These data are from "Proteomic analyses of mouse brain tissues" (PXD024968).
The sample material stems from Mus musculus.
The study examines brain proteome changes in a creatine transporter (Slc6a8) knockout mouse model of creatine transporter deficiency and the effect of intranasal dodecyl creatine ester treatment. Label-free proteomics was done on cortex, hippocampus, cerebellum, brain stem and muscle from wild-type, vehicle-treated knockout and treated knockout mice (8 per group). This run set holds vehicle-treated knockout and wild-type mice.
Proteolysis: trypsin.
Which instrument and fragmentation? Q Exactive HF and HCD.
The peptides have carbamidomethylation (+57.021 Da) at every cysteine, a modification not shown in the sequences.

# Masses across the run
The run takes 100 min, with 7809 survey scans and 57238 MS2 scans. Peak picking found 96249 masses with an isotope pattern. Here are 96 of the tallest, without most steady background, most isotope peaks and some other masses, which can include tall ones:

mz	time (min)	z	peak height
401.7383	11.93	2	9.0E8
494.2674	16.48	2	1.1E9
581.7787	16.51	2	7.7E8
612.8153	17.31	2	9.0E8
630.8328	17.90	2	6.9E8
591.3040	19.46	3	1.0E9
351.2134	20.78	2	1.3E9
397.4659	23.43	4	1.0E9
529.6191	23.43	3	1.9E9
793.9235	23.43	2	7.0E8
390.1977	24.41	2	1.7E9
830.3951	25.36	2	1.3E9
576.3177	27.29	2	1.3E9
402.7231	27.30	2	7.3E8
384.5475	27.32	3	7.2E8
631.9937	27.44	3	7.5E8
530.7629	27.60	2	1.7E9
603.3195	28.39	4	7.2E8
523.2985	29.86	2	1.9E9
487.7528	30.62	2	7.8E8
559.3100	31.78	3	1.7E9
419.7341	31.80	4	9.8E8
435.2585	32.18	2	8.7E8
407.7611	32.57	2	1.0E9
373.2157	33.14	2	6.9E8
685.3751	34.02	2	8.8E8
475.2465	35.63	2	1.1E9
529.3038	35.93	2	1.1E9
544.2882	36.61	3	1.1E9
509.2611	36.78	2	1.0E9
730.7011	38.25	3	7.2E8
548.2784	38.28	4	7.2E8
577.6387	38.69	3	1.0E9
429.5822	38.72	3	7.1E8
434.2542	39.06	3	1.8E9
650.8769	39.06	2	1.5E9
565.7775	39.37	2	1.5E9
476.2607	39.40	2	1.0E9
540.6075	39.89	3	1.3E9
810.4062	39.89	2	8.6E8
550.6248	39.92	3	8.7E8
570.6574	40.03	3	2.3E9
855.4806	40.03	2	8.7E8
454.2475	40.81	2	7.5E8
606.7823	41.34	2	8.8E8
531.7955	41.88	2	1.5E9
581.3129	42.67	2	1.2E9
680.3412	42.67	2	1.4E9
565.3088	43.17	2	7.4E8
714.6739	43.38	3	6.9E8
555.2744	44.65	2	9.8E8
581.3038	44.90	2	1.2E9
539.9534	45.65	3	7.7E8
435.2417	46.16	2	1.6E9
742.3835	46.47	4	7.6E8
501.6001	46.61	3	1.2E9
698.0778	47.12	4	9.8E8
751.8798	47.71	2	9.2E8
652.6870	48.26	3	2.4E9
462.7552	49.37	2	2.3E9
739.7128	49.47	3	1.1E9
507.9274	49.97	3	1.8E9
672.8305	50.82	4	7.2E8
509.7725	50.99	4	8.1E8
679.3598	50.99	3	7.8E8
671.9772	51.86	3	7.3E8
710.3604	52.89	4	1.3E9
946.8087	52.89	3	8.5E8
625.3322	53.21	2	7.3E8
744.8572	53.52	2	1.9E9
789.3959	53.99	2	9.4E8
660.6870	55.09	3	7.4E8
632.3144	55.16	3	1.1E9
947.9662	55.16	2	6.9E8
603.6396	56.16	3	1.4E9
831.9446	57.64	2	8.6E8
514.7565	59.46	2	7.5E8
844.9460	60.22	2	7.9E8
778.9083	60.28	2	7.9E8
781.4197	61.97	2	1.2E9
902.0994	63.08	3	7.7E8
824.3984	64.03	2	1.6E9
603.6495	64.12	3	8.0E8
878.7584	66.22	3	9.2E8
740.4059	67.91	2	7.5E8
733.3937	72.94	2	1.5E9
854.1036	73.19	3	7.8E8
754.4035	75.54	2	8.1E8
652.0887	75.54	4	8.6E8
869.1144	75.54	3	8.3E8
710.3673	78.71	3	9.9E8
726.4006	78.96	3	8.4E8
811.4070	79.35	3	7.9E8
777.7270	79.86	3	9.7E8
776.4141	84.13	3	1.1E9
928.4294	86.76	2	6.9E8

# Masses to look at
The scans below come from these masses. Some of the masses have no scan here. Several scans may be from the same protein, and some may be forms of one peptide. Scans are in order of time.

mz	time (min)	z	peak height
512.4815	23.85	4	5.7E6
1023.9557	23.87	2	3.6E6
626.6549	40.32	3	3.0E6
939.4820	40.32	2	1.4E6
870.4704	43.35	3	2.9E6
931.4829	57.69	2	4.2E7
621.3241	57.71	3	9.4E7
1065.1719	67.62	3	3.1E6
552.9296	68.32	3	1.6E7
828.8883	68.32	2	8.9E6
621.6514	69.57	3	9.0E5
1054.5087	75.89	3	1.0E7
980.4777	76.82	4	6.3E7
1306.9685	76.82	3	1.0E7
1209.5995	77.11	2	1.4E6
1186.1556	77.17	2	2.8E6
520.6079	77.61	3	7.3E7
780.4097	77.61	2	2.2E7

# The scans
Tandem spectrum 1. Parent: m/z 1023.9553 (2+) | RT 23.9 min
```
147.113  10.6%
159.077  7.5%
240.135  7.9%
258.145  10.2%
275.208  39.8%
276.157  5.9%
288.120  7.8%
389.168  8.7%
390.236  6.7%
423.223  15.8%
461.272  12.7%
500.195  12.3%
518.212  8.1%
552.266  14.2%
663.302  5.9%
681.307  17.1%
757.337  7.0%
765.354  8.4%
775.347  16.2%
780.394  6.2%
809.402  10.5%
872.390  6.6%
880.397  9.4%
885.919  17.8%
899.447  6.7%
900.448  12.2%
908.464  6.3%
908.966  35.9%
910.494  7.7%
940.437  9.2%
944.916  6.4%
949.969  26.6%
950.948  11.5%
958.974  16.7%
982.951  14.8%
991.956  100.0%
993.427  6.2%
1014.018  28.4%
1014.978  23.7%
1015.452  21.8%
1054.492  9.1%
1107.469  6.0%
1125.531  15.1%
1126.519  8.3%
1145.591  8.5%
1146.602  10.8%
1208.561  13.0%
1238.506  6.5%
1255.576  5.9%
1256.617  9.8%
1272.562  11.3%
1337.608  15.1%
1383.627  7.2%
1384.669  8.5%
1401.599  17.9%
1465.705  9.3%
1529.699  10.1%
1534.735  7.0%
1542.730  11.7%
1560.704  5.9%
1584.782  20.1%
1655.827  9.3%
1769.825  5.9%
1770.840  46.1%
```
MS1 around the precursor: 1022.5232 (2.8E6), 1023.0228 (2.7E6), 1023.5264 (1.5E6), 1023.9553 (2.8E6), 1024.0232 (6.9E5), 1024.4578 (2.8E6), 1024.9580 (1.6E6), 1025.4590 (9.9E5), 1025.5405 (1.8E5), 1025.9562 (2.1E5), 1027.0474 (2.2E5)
Marked peaks:
| m/z | ion |
|---|---|
| 147.113 | y1 +K |
| 276.157 | y2 +E |
| 423.223 | y3 +F |
| 552.266 | y4 +E |
| 681.307 | y5 +E |
| 809.402 | y6 +K |
| 940.437 | y7 +M |
| 1054.492 | y8 +N |
| 1125.531 | y9 +A |
| 1272.562 | y10 +M(ox) |
| 1401.599 | y11 +E |
| 1529.699 | y12 +K |
| 765.354 | y12^2 |
| 880.397 | y14^2 +TE |
| 944.916 | y15^2 +E |
| 159.077 | b2 +SA |
| 288.120 | b3 +E |
| 389.168 | b4 +T |
| 518.212 | b5 +E |
| 775.347 | b7 +KE |
| 993.427 | b9 +M(ox)A |
| 1107.469 | b10 +N |
| 1238.506 | b11 +M |
| 258.145 | y2-18 |
| 663.302 | y5-18 |
| 1208.561 | y10-64 |
| 1337.608 | y11-64 |
| 1465.705 | y12-64 |
| 500.195 | b5-18 |
| 757.337 | b7-18 |
| 991.956 | p-64^2 |
| 1015.452 | p-17^2 |
Top candidate: SAETEKEM(ox)ANMKEEFEK - 99%
Protein: Myosin-1 (Myh1, Q5SX40)

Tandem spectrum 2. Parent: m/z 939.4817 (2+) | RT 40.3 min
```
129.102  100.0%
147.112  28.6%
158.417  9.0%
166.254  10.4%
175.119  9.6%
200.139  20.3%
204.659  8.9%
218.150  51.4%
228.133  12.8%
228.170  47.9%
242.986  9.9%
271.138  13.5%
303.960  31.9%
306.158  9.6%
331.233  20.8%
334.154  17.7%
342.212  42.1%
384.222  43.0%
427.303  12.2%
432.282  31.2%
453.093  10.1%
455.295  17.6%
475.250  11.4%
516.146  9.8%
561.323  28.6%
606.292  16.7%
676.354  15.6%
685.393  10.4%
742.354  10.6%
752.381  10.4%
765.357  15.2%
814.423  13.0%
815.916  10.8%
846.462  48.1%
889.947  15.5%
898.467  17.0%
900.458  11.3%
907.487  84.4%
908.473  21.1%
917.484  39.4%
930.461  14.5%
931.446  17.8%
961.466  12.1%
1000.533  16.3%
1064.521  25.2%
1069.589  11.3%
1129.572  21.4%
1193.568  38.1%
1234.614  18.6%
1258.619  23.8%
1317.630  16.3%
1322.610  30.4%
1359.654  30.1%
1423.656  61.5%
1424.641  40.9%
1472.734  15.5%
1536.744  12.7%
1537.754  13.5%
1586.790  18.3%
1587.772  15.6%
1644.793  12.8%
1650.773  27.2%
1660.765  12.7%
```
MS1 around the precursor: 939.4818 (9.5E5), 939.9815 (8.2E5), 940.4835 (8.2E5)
Marked peaks:
| m/z | ion |
|---|---|
| 147.112 | y1 +K |
| 218.150 | y2 +A |
| 331.233 | y3 +I |
| 432.282 | y4 +T |
| 561.323 | y5 +E |
| 676.354 | y6 +D |
| 846.462 | y8 +GL |
| 917.484 | y9 +A |
| 1064.521 | y10 +M(ox) |
| 1193.568 | y11 +E |
| 1322.610 | y12 +E |
| 1423.656 | y13 +T |
| 1536.744 | y14 +L |
| 1650.773 | y15 +N |
| 889.947 | y16^2 +K |
| 228.170 | b2 +VK |
| 342.212 | b3 +N |
| 455.295 | b4 +L |
| 685.393 | b6 +TE |
| 814.423 | b7 +E |
| 961.466 | b8 +M(ox) |
| 1317.630 | b12 |
| 129.102 | y1-18 |
| 200.139 | y2-18 |
| 900.458 | y9-17 |
| 1000.533 | y10-64 |
| 1129.572 | y11-64 |
| 1258.619 | y12-64 |
| 1359.654 | y13-64 |
| 1472.734 | y14-64 |
| 1586.790 | y15-64 |
| 765.357 | b14-18^2 |
| 427.303 | a4 |
| 930.461 | p-18^2 |
| 228.133 | internal NL |
| 1537.754 | y14 iso1 |
Top candidate: VKNLTEEM(ox)AGLDETIAK - 99%
Protein: Myosin-1 (Myh1, Q5SX40) (or a close relative)

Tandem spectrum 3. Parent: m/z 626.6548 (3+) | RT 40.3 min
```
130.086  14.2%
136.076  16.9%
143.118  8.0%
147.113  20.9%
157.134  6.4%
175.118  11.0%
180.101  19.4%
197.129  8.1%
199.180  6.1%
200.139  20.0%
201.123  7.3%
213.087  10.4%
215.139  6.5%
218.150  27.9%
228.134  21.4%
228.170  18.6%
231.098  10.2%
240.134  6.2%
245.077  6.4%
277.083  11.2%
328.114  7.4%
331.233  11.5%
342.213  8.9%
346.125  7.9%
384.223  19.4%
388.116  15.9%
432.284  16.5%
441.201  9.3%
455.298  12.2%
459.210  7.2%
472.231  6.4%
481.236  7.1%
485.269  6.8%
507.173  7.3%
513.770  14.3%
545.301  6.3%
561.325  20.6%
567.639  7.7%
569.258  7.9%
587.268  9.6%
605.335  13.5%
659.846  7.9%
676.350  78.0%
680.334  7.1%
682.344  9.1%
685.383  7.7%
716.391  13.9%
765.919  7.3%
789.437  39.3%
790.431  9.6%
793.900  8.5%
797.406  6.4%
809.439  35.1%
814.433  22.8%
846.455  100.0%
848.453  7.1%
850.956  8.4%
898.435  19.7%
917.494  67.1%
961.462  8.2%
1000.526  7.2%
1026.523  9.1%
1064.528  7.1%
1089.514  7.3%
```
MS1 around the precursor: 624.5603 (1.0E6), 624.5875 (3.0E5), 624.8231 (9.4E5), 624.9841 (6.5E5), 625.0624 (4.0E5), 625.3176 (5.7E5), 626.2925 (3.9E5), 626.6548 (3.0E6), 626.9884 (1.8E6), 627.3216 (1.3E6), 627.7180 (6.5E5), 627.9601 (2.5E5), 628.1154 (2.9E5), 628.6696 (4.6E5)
The same neutral mass as scan 2, at another charge and at about the same time. Shared peaks include scan 2's y2, y3, y4, y5, y6, y8, y9 and y10.
Marked peaks:
| m/z | ion |
|---|---|
| 147.113 | y1 +K |
| 218.150 | y2 +A |
| 331.233 | y3 +I |
| 432.284 | y4 +T |
| 561.325 | y5 +E |
| 676.350 | y6 +D |
| 789.437 | y7 +L |
| 846.455 | y8 +G |
| 917.494 | y9 +A |
| 1064.528 | y10 +M(ox) |
| 228.170 | b2 +VK |
| 342.213 | b3 +N |
| 455.298 | b4 +L |
| 685.383 | b6 +TE |
| 814.433 | b7 +E |
| 961.462 | b8 +M(ox) |
| 481.236 | b8^2 |
| 1089.514 | b10 +AG |
| 130.086 | y1-17 |
| 200.139 | y2-18 |
| 201.123 | y2-17 |
| 1000.526 | y10-64 |
| 797.406 | b7-17 |
| 472.231 | b8-18^2 |
| 197.129 | internal LT-18 |
| 213.087 | internal TE-18 |
| 215.139 | internal LT |
| 228.134 | internal NL |
| 231.098 | internal TE |
| 245.077 | internal DE |
| 277.083 | internal EM(ox) |
| 328.114 | internal DET-18 |
| 346.125 | internal DET |
| 459.210 | internal LDET |
| 507.173 | internal TEEM(ox) |
Top candidate: VKNLTEEM(ox)AGLDETIAK - 99%
Protein: Myosin-1 (Myh1, Q5SX40) (or a close relative)

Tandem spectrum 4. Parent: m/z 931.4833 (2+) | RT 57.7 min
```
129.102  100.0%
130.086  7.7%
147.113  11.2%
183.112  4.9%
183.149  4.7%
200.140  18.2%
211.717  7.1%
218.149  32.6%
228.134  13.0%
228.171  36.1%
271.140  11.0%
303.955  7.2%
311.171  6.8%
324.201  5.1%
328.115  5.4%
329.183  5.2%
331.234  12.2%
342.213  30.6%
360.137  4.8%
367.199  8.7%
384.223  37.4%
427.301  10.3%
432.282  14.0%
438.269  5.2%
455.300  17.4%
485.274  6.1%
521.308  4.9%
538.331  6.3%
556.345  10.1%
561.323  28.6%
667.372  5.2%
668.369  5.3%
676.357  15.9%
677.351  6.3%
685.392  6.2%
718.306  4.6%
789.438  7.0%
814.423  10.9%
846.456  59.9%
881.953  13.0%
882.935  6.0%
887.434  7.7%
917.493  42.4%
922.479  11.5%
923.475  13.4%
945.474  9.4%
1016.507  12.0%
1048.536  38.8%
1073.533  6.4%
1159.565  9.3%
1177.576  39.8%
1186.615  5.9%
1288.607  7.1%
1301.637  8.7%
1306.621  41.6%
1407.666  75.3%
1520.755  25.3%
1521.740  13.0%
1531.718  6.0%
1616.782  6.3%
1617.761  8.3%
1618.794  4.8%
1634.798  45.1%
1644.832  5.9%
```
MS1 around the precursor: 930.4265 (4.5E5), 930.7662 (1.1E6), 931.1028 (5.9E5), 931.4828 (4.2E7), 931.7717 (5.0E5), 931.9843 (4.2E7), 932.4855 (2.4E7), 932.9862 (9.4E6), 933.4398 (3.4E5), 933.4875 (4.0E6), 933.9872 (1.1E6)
Relative to scan 3, this peptide measures about 15.99 Da lighter. Recurring here: scan 3's y2, y3, y4, y5, y6, y7, y8 and y9. Moved by the same mass: scan 3's b8 to 945.474, b10 to 1073.533, y10 to 1048.536.
Marked peaks:
| m/z | ion |
|---|---|
| 147.113 | y1 +K |
| 218.149 | y2 +A |
| 331.234 | y3 +I |
| 432.282 | y4 +T |
| 561.323 | y5 +E |
| 676.357 | y6 +D |
| 789.438 | y7 +L |
| 846.456 | y8 +G |
| 917.493 | y9 +A |
| 1048.536 | y10 +M |
| 1177.576 | y11 +E |
| 1306.621 | y12 +E |
| 1407.666 | y13 +T |
| 1520.755 | y14 +L |
| 1634.798 | y15 +N |
| 881.953 | y16^2 +K |
| 228.171 | b2 +VK |
| 342.213 | b3 +N |
| 455.300 | b4 +L |
| 556.345 | b5 +T |
| 685.392 | b6 +E |
| 814.423 | b7 +E |
| 945.474 | b8 +M |
| 1016.507 | b9 +A |
| 1073.533 | b10 +G |
| 1186.615 | b11 +L |
| 1301.637 | b12 +D |
| 1531.718 | b14 +ET |
| 1644.832 | b15 +I |
| 129.102 | y1-18 |
| 130.086 | y1-17 |
| 200.140 | y2-18 |
| 1159.565 | y11-18 |
| 1288.607 | y12-18 |
| 1616.782 | y15-18 |
| 1617.761 | y15-17 |
| 324.201 | b3-18 |
| 438.269 | b4-17 |
| 538.331 | b5-18 |
| 667.372 | b6-18 |
| 668.369 | b6-17 |
| 427.301 | a4 |
| 922.479 | p-18^2 |
| 228.134 | internal NL |
| 311.171 | internal NLT-18 |
| 329.183 | internal NLT |
Top candidate: VKNLTEEMAGLDETIAK - 99%
Protein: Myosin-1 (Myh1, Q5SX40) (or a close relative)

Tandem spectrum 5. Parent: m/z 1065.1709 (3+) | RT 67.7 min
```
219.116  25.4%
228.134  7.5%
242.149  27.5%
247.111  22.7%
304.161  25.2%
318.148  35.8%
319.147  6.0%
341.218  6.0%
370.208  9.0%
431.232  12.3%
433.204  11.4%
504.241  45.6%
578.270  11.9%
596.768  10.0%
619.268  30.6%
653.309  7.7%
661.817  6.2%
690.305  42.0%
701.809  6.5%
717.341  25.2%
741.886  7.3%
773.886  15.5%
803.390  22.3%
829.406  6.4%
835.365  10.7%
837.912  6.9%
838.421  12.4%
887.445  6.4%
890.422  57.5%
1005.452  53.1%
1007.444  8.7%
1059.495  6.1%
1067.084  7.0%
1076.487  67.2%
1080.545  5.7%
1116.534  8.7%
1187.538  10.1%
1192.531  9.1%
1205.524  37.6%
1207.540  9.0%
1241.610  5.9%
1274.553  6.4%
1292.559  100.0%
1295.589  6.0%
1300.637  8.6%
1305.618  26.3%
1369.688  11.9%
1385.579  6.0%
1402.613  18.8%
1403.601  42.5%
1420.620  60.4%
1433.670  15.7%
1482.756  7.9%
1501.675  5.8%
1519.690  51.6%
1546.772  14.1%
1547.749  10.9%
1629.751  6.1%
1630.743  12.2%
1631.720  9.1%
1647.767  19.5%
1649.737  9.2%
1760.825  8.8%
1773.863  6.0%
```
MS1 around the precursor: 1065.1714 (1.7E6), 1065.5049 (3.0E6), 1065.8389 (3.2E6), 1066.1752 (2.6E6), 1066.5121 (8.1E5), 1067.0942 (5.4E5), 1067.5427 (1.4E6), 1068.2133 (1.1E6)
Marked peaks:
| m/z | ion |
|---|---|
| 304.161 | y2 +ER |
| 433.204 | y3 +E |
| 504.241 | y4 +A |
| 619.268 | y5 +D |
| 690.305 | y6 +A |
| 803.390 | y7 +L |
| 890.422 | y8 +S |
| 1005.452 | y9 +D |
| 1076.487 | y10 +A |
| 1205.524 | y11 +E |
| 1292.559 | y12 +S |
| 1420.620 | y13 +Q |
| 1519.690 | y14 +V |
| 1760.825 | y16 +LQ |
| 247.111 | b2 +M(ox)V |
| 318.148 | b3 +A |
| 431.232 | b4 +L |
| 578.270 | b5 +M(ox) |
| 835.365 | b7 +QE |
| 1192.531 | b10 +KND |
| 596.768 | b10^2 |
| 1305.618 | b11 +L |
| 653.309 | b11^2 |
| 1433.670 | b12 +Q |
| 717.341 | b12^2 |
| 1546.772 | b13 +L |
| 773.886 | b13^2 |
| 837.912 | b14^2 +Q |
| 887.445 | b15^2 +V |
| 1274.553 | y12-18 |
| 1402.613 | y13-18 |
| 1403.601 | y13-17 |
| 701.809 | y13-18^2 |
| 1501.675 | y14-18 |
| 1629.751 | y15-18 |
| 1482.756 | b13-64 |
| 829.406 | b14-17^2 |
| 219.116 | a2 |
| 228.134 | internal QV |
| 242.149 | internal LQ |
| 341.218 | internal LQV |
| 370.208 | internal QLQ |
| 838.421 | b14^2 iso1 |
Top candidate: M(ox)VALM(ox)QEKNDLQLQVQSEADSLADAEER - 99%
Protein: Myosin-1 (Myh1, Q5SX40)

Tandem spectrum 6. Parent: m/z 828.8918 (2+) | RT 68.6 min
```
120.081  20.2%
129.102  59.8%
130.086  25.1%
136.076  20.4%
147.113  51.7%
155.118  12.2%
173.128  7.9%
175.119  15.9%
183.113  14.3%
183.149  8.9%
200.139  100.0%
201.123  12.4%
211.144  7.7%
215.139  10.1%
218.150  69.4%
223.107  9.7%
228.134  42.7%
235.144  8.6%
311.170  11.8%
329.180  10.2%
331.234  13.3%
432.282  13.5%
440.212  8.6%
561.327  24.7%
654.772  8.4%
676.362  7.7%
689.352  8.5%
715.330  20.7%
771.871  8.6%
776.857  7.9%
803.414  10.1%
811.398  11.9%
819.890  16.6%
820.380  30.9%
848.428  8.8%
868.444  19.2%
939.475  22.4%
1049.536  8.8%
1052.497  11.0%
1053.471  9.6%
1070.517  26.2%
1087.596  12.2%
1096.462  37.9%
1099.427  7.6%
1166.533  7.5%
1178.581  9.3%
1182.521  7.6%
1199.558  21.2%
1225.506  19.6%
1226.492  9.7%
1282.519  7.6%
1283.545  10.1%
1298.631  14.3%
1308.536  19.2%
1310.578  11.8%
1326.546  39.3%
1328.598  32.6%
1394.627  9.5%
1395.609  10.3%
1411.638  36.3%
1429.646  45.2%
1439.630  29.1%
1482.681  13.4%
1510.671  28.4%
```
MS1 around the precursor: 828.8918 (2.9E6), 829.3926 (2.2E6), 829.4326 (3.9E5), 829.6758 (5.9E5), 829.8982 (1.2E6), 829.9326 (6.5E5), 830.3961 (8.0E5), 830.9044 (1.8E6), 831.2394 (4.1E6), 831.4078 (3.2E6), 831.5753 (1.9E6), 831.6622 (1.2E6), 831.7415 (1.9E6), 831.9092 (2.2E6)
Compared with scan 4, the neutral mass is about 205.18 Da lighter. The peaks in common include that scan's y1, y2, y3, y4 and y5. Moved by the same mass: that scan's b12 to 1096.462 (b10 here), b14 to 1326.546 (b12 here), b15 to 1439.630 (b13 here), y15 to 1429.646 (y13 here).
Marked peaks:
| m/z | ion |
|---|---|
| 147.113 | y1 +K |
| 218.150 | y2 +A |
| 331.234 | y3 +I |
| 432.282 | y4 +T |
| 561.327 | y5 +E |
| 868.444 | y8 +GLD(na) |
| 939.475 | y9 +A |
| 1070.517 | y10 +M |
| 1199.558 | y11 +E |
| 1328.598 | y12 +E |
| 1429.646 | y13 +T |
| 715.330 | y13^2 |
| 771.871 | y14^2 +L |
| 228.134 | b2 +NL |
| 329.180 | b3 +T |
| 1096.462 | b10 |
| 1225.506 | b11 +E |
| 1326.546 | b12 +T |
| 1439.630 | b13 +I |
| 1510.671 | b14 +A |
| 129.102 | y1-18 |
| 130.086 | y1-17 |
| 201.123 | y2-17 |
| 1052.497 | y10-18 |
| 1182.521 | y11-17 |
| 1310.578 | y12-18 |
| 1411.638 | y13-18 |
| 311.170 | b3-18 |
| 440.212 | b4-18 |
| 1308.536 | b12-18 |
| 200.139 | a2 |
| 1482.681 | a14 |
| 819.890 | p-18^2 |
| 820.380 | p-17^2 |
| 215.139 | internal LT |
Top candidate: NLTEEMAGLDETIAK with a sodium ion in place of a proton (+21.982 Da) (unlocalised) - 90%
Protein: Myosin-1 (Myh1, Q5SX40) (or a close relative)

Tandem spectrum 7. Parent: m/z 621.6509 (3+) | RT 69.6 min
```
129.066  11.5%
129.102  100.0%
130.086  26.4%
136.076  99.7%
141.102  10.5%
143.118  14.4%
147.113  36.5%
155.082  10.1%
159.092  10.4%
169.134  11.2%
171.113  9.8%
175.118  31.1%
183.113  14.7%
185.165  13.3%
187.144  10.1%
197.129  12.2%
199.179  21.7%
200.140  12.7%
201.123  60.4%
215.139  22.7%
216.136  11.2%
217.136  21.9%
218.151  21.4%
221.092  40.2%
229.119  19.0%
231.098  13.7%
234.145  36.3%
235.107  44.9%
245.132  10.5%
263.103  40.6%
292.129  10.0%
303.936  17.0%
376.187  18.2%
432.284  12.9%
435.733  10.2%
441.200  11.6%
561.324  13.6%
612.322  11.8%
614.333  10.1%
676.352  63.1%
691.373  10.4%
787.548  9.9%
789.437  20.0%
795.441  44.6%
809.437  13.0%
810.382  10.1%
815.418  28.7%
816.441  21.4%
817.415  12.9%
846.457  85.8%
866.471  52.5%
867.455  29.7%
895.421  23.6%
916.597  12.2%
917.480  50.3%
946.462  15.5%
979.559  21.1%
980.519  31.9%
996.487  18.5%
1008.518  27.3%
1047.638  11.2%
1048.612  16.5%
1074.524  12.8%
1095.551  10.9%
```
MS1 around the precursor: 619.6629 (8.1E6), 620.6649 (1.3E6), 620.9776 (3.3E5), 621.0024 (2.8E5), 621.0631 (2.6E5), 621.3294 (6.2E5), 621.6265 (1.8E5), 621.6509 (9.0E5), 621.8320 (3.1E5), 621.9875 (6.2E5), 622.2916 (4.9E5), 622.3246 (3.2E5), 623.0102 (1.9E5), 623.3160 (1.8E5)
Against scan 4, the neutral mass is about 0.98 Da heavier. Recurring here: scan 4's y1, y2, y4, y5, y6, y7 and y8. Moved by the same mass: that scan's b7 to 815.418, b8 to 946.462, b10 to 1074.524.
Marked peaks:
| m/z | ion |
|---|---|
| 147.113 | y1 +K |
| 218.151 | y2 +A |
| 432.284 | y4 +TI |
| 561.324 | y5 +E |
| 676.352 | y6 +D |
| 789.437 | y7 +L |
| 846.457 | y8 +G |
| 815.418 | b7 |
| 946.462 | b8 +M |
| 1074.524 | b10 +AG |
| 129.102 | y1-18 |
| 130.086 | y1-17 |
| 200.140 | y2-18 |
| 201.123 | y2-17 |
Top candidate: VKN(deam)LTEEMAGLDETIAK - 90%
Protein: Myosin-1 (Myh1, Q5SX40) (or a close relative)

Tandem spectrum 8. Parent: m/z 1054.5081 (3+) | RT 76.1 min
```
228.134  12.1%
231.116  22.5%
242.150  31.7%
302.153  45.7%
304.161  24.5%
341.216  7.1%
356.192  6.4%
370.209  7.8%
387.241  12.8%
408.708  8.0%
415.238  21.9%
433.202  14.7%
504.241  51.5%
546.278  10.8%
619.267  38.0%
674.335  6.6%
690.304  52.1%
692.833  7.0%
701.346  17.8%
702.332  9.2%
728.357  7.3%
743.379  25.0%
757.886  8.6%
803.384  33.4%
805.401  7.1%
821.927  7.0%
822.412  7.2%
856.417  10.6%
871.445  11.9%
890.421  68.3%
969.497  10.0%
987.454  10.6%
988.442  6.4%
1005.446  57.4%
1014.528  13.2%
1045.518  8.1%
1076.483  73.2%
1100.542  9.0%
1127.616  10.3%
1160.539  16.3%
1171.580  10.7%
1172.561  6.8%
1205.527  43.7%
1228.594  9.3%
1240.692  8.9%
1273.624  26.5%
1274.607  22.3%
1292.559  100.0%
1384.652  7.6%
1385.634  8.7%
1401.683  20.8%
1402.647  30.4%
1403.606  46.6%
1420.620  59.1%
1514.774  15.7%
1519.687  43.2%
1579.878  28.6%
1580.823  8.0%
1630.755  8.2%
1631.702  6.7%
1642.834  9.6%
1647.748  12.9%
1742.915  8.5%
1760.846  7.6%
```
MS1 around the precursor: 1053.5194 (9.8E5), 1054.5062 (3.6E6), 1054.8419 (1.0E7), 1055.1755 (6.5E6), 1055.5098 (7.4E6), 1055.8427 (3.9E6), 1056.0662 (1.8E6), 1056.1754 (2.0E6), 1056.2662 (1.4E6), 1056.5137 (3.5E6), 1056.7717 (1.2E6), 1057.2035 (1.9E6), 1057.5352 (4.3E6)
Relative to scan 5, this peptide measures about 31.99 Da lighter. The peaks in common include scan 5's y6, y8, y9, y10, y11, y12, y13 and y14. Moved by the same mass: scan 5's b5 to 546.278, b7 to 803.384, b10 to 1160.539, b11 to 1273.624, b12 to 1401.683.
Marked peaks:
| m/z | ion |
|---|---|
| 304.161 | y2 +ER |
| 433.202 | y3 +E |
| 504.241 | y4 +A |
| 619.267 | y5 +D |
| 690.304 | y6 +A |
| 890.421 | y8 +SL |
| 1005.446 | y9 +D |
| 1076.483 | y10 +A |
| 1205.527 | y11 +E |
| 1292.559 | y12 +S |
| 1420.620 | y13 +Q |
| 1519.687 | y14 +V |
| 1647.748 | y15 +Q |
| 231.116 | b2 +MV |
| 302.153 | b3 +A |
| 415.238 | b4 +L |
| 546.278 | b5 +M |
| 674.335 | b6 +Q |
| 803.384 | b7 +E |
| 1045.518 | b9 +KN |
| 1160.539 | b10 +D |
| 1273.624 | b11 +L |
| 1401.683 | b12 +Q |
| 701.346 | b12^2 |
| 1514.774 | b13 +L |
| 757.886 | b13^2 |
| 1642.834 | b14 +Q |
| 871.445 | b15^2 +V |
| 1384.652 | b12-17 |
| 692.833 | b12-17^2 |
| 387.241 | a4 |
| 228.134 | internal QV |
| 242.150 | internal LQ |
| 341.216 | internal LQV |
| 356.192 | internal QVQ |
| 370.209 | internal QLQ |
Top candidate: MVALMQEKNDLQLQVQSEADSLADAEER - 99%
Protein: Myosin-1 (Myh1, Q5SX40)

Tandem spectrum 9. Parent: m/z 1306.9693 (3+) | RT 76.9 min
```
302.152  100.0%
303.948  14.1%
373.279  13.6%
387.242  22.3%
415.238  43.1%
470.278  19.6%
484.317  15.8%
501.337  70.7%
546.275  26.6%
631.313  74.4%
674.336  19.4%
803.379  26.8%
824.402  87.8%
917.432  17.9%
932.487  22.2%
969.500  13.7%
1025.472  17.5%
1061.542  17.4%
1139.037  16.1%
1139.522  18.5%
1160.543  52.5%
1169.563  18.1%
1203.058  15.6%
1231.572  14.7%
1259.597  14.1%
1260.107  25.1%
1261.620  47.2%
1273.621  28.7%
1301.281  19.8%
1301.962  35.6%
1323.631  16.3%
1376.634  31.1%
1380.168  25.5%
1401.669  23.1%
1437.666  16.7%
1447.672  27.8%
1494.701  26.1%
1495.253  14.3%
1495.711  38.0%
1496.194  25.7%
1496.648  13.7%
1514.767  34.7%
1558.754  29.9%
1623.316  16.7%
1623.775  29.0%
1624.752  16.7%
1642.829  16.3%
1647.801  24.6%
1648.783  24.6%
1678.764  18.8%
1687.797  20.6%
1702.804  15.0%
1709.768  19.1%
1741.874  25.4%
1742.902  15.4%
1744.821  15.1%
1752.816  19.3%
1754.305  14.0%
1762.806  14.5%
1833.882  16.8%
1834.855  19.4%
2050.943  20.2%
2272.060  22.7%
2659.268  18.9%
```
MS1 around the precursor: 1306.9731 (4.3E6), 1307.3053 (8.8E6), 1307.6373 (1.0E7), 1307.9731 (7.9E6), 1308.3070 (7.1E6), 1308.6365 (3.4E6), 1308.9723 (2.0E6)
Compared with scan 8, the neutral mass is about 757.38 Da heavier. Recurring here: scan 8's b5, b6, b7, b10, b11, b12, b13 and b14. Moved by the same mass: that scan's y2 to 1061.542 (y8 here), y4 to 1261.620 (y10 here), y5 to 1376.634 (y11 here), y6 to 1447.672 (y12 here), y8 to 1647.801 (y14 here).
Marked peaks:
| m/z | ion |
|---|---|
| 373.279 | y3 +LIK |
| 501.337 | y4 +Q |
| 932.487 | y7 +RCD |
| 1061.542 | y8 +E |
| 1261.620 | y10 +AE |
| 631.313 | y10^2 |
| 1376.634 | y11 +D |
| 1447.672 | y12 +A |
| 1647.801 | y14 +SL |
| 824.402 | y14^2 |
| 1762.806 | y15 +D |
| 1833.882 | y16 +A |
| 917.432 | y16^2 |
| 1025.472 | y18^2 +SE |
| 1139.037 | y20^2 +VQ |
| 1203.058 | y21^2 +Q |
| 1259.597 | y22^2 +L |
| 1323.631 | y23^2 +Q |
| 1380.168 | y24^2 +L |
| 1437.666 | y25^2 +D |
| 1494.701 | y26^2 +N |
| 1558.754 | y27^2 +K |
| 1752.816 | y30^2 +MQE |
| 302.152 | b3 +MVA |
| 415.238 | b4 +L |
| 546.275 | b5 +M |
| 674.336 | b6 +Q |
| 803.379 | b7 +E |
| 1160.543 | b10 +KND |
| 1273.621 | b11 +L |
| 1401.669 | b12 +Q |
| 1514.767 | b13 +L |
| 1642.829 | b14 +Q |
| 1741.874 | b15 +V |
| 2272.060 | b20 |
| 1709.768 | b30^2 |
| 484.317 | y4-17 |
| 1744.821 | y15-18 |
| 387.242 | a4 |
| 1301.281 | p-17^3 |
| 1260.107 | y22^2 iso1 |
Top candidate: MVALMQEKNDLQLQVQSEADSLADAEERCDQLIK - 99%
Protein: Myosin-1 (Myh1, Q5SX40)

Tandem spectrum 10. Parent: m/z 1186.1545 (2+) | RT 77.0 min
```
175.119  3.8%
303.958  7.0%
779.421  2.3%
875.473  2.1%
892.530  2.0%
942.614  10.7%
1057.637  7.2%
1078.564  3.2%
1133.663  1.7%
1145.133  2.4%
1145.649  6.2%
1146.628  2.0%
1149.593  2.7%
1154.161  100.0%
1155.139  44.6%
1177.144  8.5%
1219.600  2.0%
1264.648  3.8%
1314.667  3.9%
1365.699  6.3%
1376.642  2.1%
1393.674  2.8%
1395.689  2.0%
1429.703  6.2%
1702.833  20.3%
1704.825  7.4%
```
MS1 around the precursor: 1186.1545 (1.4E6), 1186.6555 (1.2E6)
Marked peaks:
| m/z | ion |
|---|---|
| 175.119 | y1 +R |
| 942.614 | y8 |
| 1057.637 | y9 +D |
| 1314.667 | b12 |
| 1429.703 | b13 +D |
| 1365.699 | b13-64 |
| 1154.161 | p-64^2 |
| 1177.144 | p-18^2 |
Top candidate: AGLLGLLEEM(ox)RDDKLAQLITR - 60%
Protein: Myosin-1 (Myh1, Q5SX40) (or a close relative), if the peptide is right

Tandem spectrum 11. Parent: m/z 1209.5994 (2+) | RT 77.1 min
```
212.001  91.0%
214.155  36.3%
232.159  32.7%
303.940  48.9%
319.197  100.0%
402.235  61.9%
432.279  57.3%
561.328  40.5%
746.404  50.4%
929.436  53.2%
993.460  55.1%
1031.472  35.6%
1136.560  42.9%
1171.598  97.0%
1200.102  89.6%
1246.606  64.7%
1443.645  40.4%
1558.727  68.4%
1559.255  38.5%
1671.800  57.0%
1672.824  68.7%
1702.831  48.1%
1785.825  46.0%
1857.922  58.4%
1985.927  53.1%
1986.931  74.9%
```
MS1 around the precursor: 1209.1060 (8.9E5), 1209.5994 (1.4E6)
Marked peaks:
| m/z | ion |
|---|---|
| 319.197 | y3 +TAK |
| 432.279 | y4 +L |
| 561.328 | y5 +E |
| 746.404 | y7 +NA |
| 1246.606 | y11 |
| 1171.598 | b10 |
| 1558.727 | b13 +EEE |
| 1671.800 | b14 +I |
| 1785.825 | b15 +N |
| 1985.927 | b17 +AE |
| 993.460 | b17^2 |
| 1200.102 | p-18^2 |
| 1986.931 | b17 iso1 |
Top candidate: IKEVTERAEDEEEINAELTAK via the M+1 peak - 40%
Protein: Myosin-1 (Myh1, Q5SX40) (or a close relative), if the peptide is right

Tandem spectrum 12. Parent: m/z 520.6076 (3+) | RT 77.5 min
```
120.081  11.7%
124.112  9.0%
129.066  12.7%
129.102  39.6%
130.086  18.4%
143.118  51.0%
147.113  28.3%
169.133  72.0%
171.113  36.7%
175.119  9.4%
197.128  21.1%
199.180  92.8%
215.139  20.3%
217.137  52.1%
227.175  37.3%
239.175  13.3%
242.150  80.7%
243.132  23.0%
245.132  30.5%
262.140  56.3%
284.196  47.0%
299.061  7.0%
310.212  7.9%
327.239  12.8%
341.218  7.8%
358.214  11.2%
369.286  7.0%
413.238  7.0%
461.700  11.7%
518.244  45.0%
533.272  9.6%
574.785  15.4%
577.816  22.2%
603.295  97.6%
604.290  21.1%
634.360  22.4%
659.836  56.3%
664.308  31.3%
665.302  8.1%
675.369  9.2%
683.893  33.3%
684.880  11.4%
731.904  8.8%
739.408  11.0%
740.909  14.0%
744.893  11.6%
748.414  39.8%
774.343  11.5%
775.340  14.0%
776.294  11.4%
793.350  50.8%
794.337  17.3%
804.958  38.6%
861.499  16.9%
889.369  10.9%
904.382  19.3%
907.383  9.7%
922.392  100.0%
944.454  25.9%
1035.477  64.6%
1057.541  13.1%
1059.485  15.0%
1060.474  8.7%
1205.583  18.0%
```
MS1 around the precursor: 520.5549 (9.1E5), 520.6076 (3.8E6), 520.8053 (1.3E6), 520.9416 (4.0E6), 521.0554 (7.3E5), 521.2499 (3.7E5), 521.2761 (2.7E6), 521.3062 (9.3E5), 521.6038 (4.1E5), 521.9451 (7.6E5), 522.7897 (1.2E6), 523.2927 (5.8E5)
Marked peaks:
| m/z | ion |
|---|---|
| 147.113 | y1 +K |
| 262.140 | y2 +D |
| 533.272 | y4 +RD |
| 664.308 | y5 +M |
| 793.350 | y6 +E |
| 922.392 | y7 +E |
| 461.700 | y7^2 |
| 1035.477 | y8 +L |
| 518.244 | y8^2 |
| 574.785 | y9^2 +L |
| 1205.583 | y10 +G |
| 603.295 | y10^2 |
| 659.836 | y11^2 +L |
| 744.893 | y13^2 +GL |
| 129.066 | b2 +AG |
| 242.150 | b3 +L |
| 129.102 | y1-18 |
| 130.086 | y1-17 |
| 775.340 | y6-18 |
| 904.382 | y7-18 |
| 143.118 | internal GL-28 |
| 171.113 | internal GL |
| 199.180 | internal LL-28 |
| 215.139 | internal LE-28 |
| 227.175 | internal LL |
| 243.132 | internal LE |
| 284.196 | internal GLL |
| 341.218 | internal GLLG |
| 413.238 | internal GLLE |
Top candidate: AGLLGLLEEMRDDK - 99%
Protein: Myosin-1 (Myh1, Q5SX40) (or a close relative)

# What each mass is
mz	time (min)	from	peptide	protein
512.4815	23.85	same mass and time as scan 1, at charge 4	SAETEKEM(ox)ANMKEEFEK	Myh1
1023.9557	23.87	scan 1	SAETEKEM(ox)ANMKEEFEK	Myh1
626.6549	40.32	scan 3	VKNLTEEM(ox)AGLDETIAK	Myh1 (or a close relative)
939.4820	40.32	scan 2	VKNLTEEM(ox)AGLDETIAK	Myh1 (or a close relative)
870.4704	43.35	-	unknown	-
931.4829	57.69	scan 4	VKNLTEEMAGLDETIAK	Myh1 (or a close relative)
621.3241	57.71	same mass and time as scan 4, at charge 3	VKNLTEEMAGLDETIAK	Myh1 (or a close relative)
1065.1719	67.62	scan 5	M(ox)VALM(ox)QEKNDLQLQVQSEADSLADAEER	Myh1
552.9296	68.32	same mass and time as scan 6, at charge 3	NLTEEMAGLDETIAK with a sodium ion in place of a proton (+21.982 Da) (unlocalised)	Myh1 (or a close relative)
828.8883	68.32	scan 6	NLTEEMAGLDETIAK + a sodium ion in place of a proton (+21.982 Da) (site open)	Myh1 (or a close relative)
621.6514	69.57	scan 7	VKN(deam)LTEEMAGLDETIAK	Myh1 (or a close relative)
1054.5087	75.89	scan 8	MVALMQEKNDLQLQVQSEADSLADAEER	Myh1
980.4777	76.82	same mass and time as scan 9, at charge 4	MVALMQEKNDLQLQVQSEADSLADAEERCDQLIK	Myh1
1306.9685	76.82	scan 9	MVALMQEKNDLQLQVQSEADSLADAEERCDQLIK	Myh1
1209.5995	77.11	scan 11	IKEVTERAEDEEEINAELTAK via the M+1 peak (only a guess)	Myh1 (or a close relative), if the peptide is right
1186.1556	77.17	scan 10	AGLLGLLEEM(ox)RDDKLAQLITR (uncertain)	Myh1 (or a close relative), if the peptide is right
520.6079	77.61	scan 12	AGLLGLLEEMRDDK	Myh1 (or a close relative)
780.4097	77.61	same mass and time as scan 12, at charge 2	AGLLGLLEEMRDDK	Myh1 (or a close relative)

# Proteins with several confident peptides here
- Scans 1, 2, 3, 4, 5, 6, 7, 8, 9 and 12: 6 peptides of Myosin-1 (Myh1, Q5SX40). These scans cover residues 774-787, 849-865, 884-917 and 982-998 of its 1942 residues. 3 of the peptides could also come from a close relative. Scans 10 and 11 may belong here too.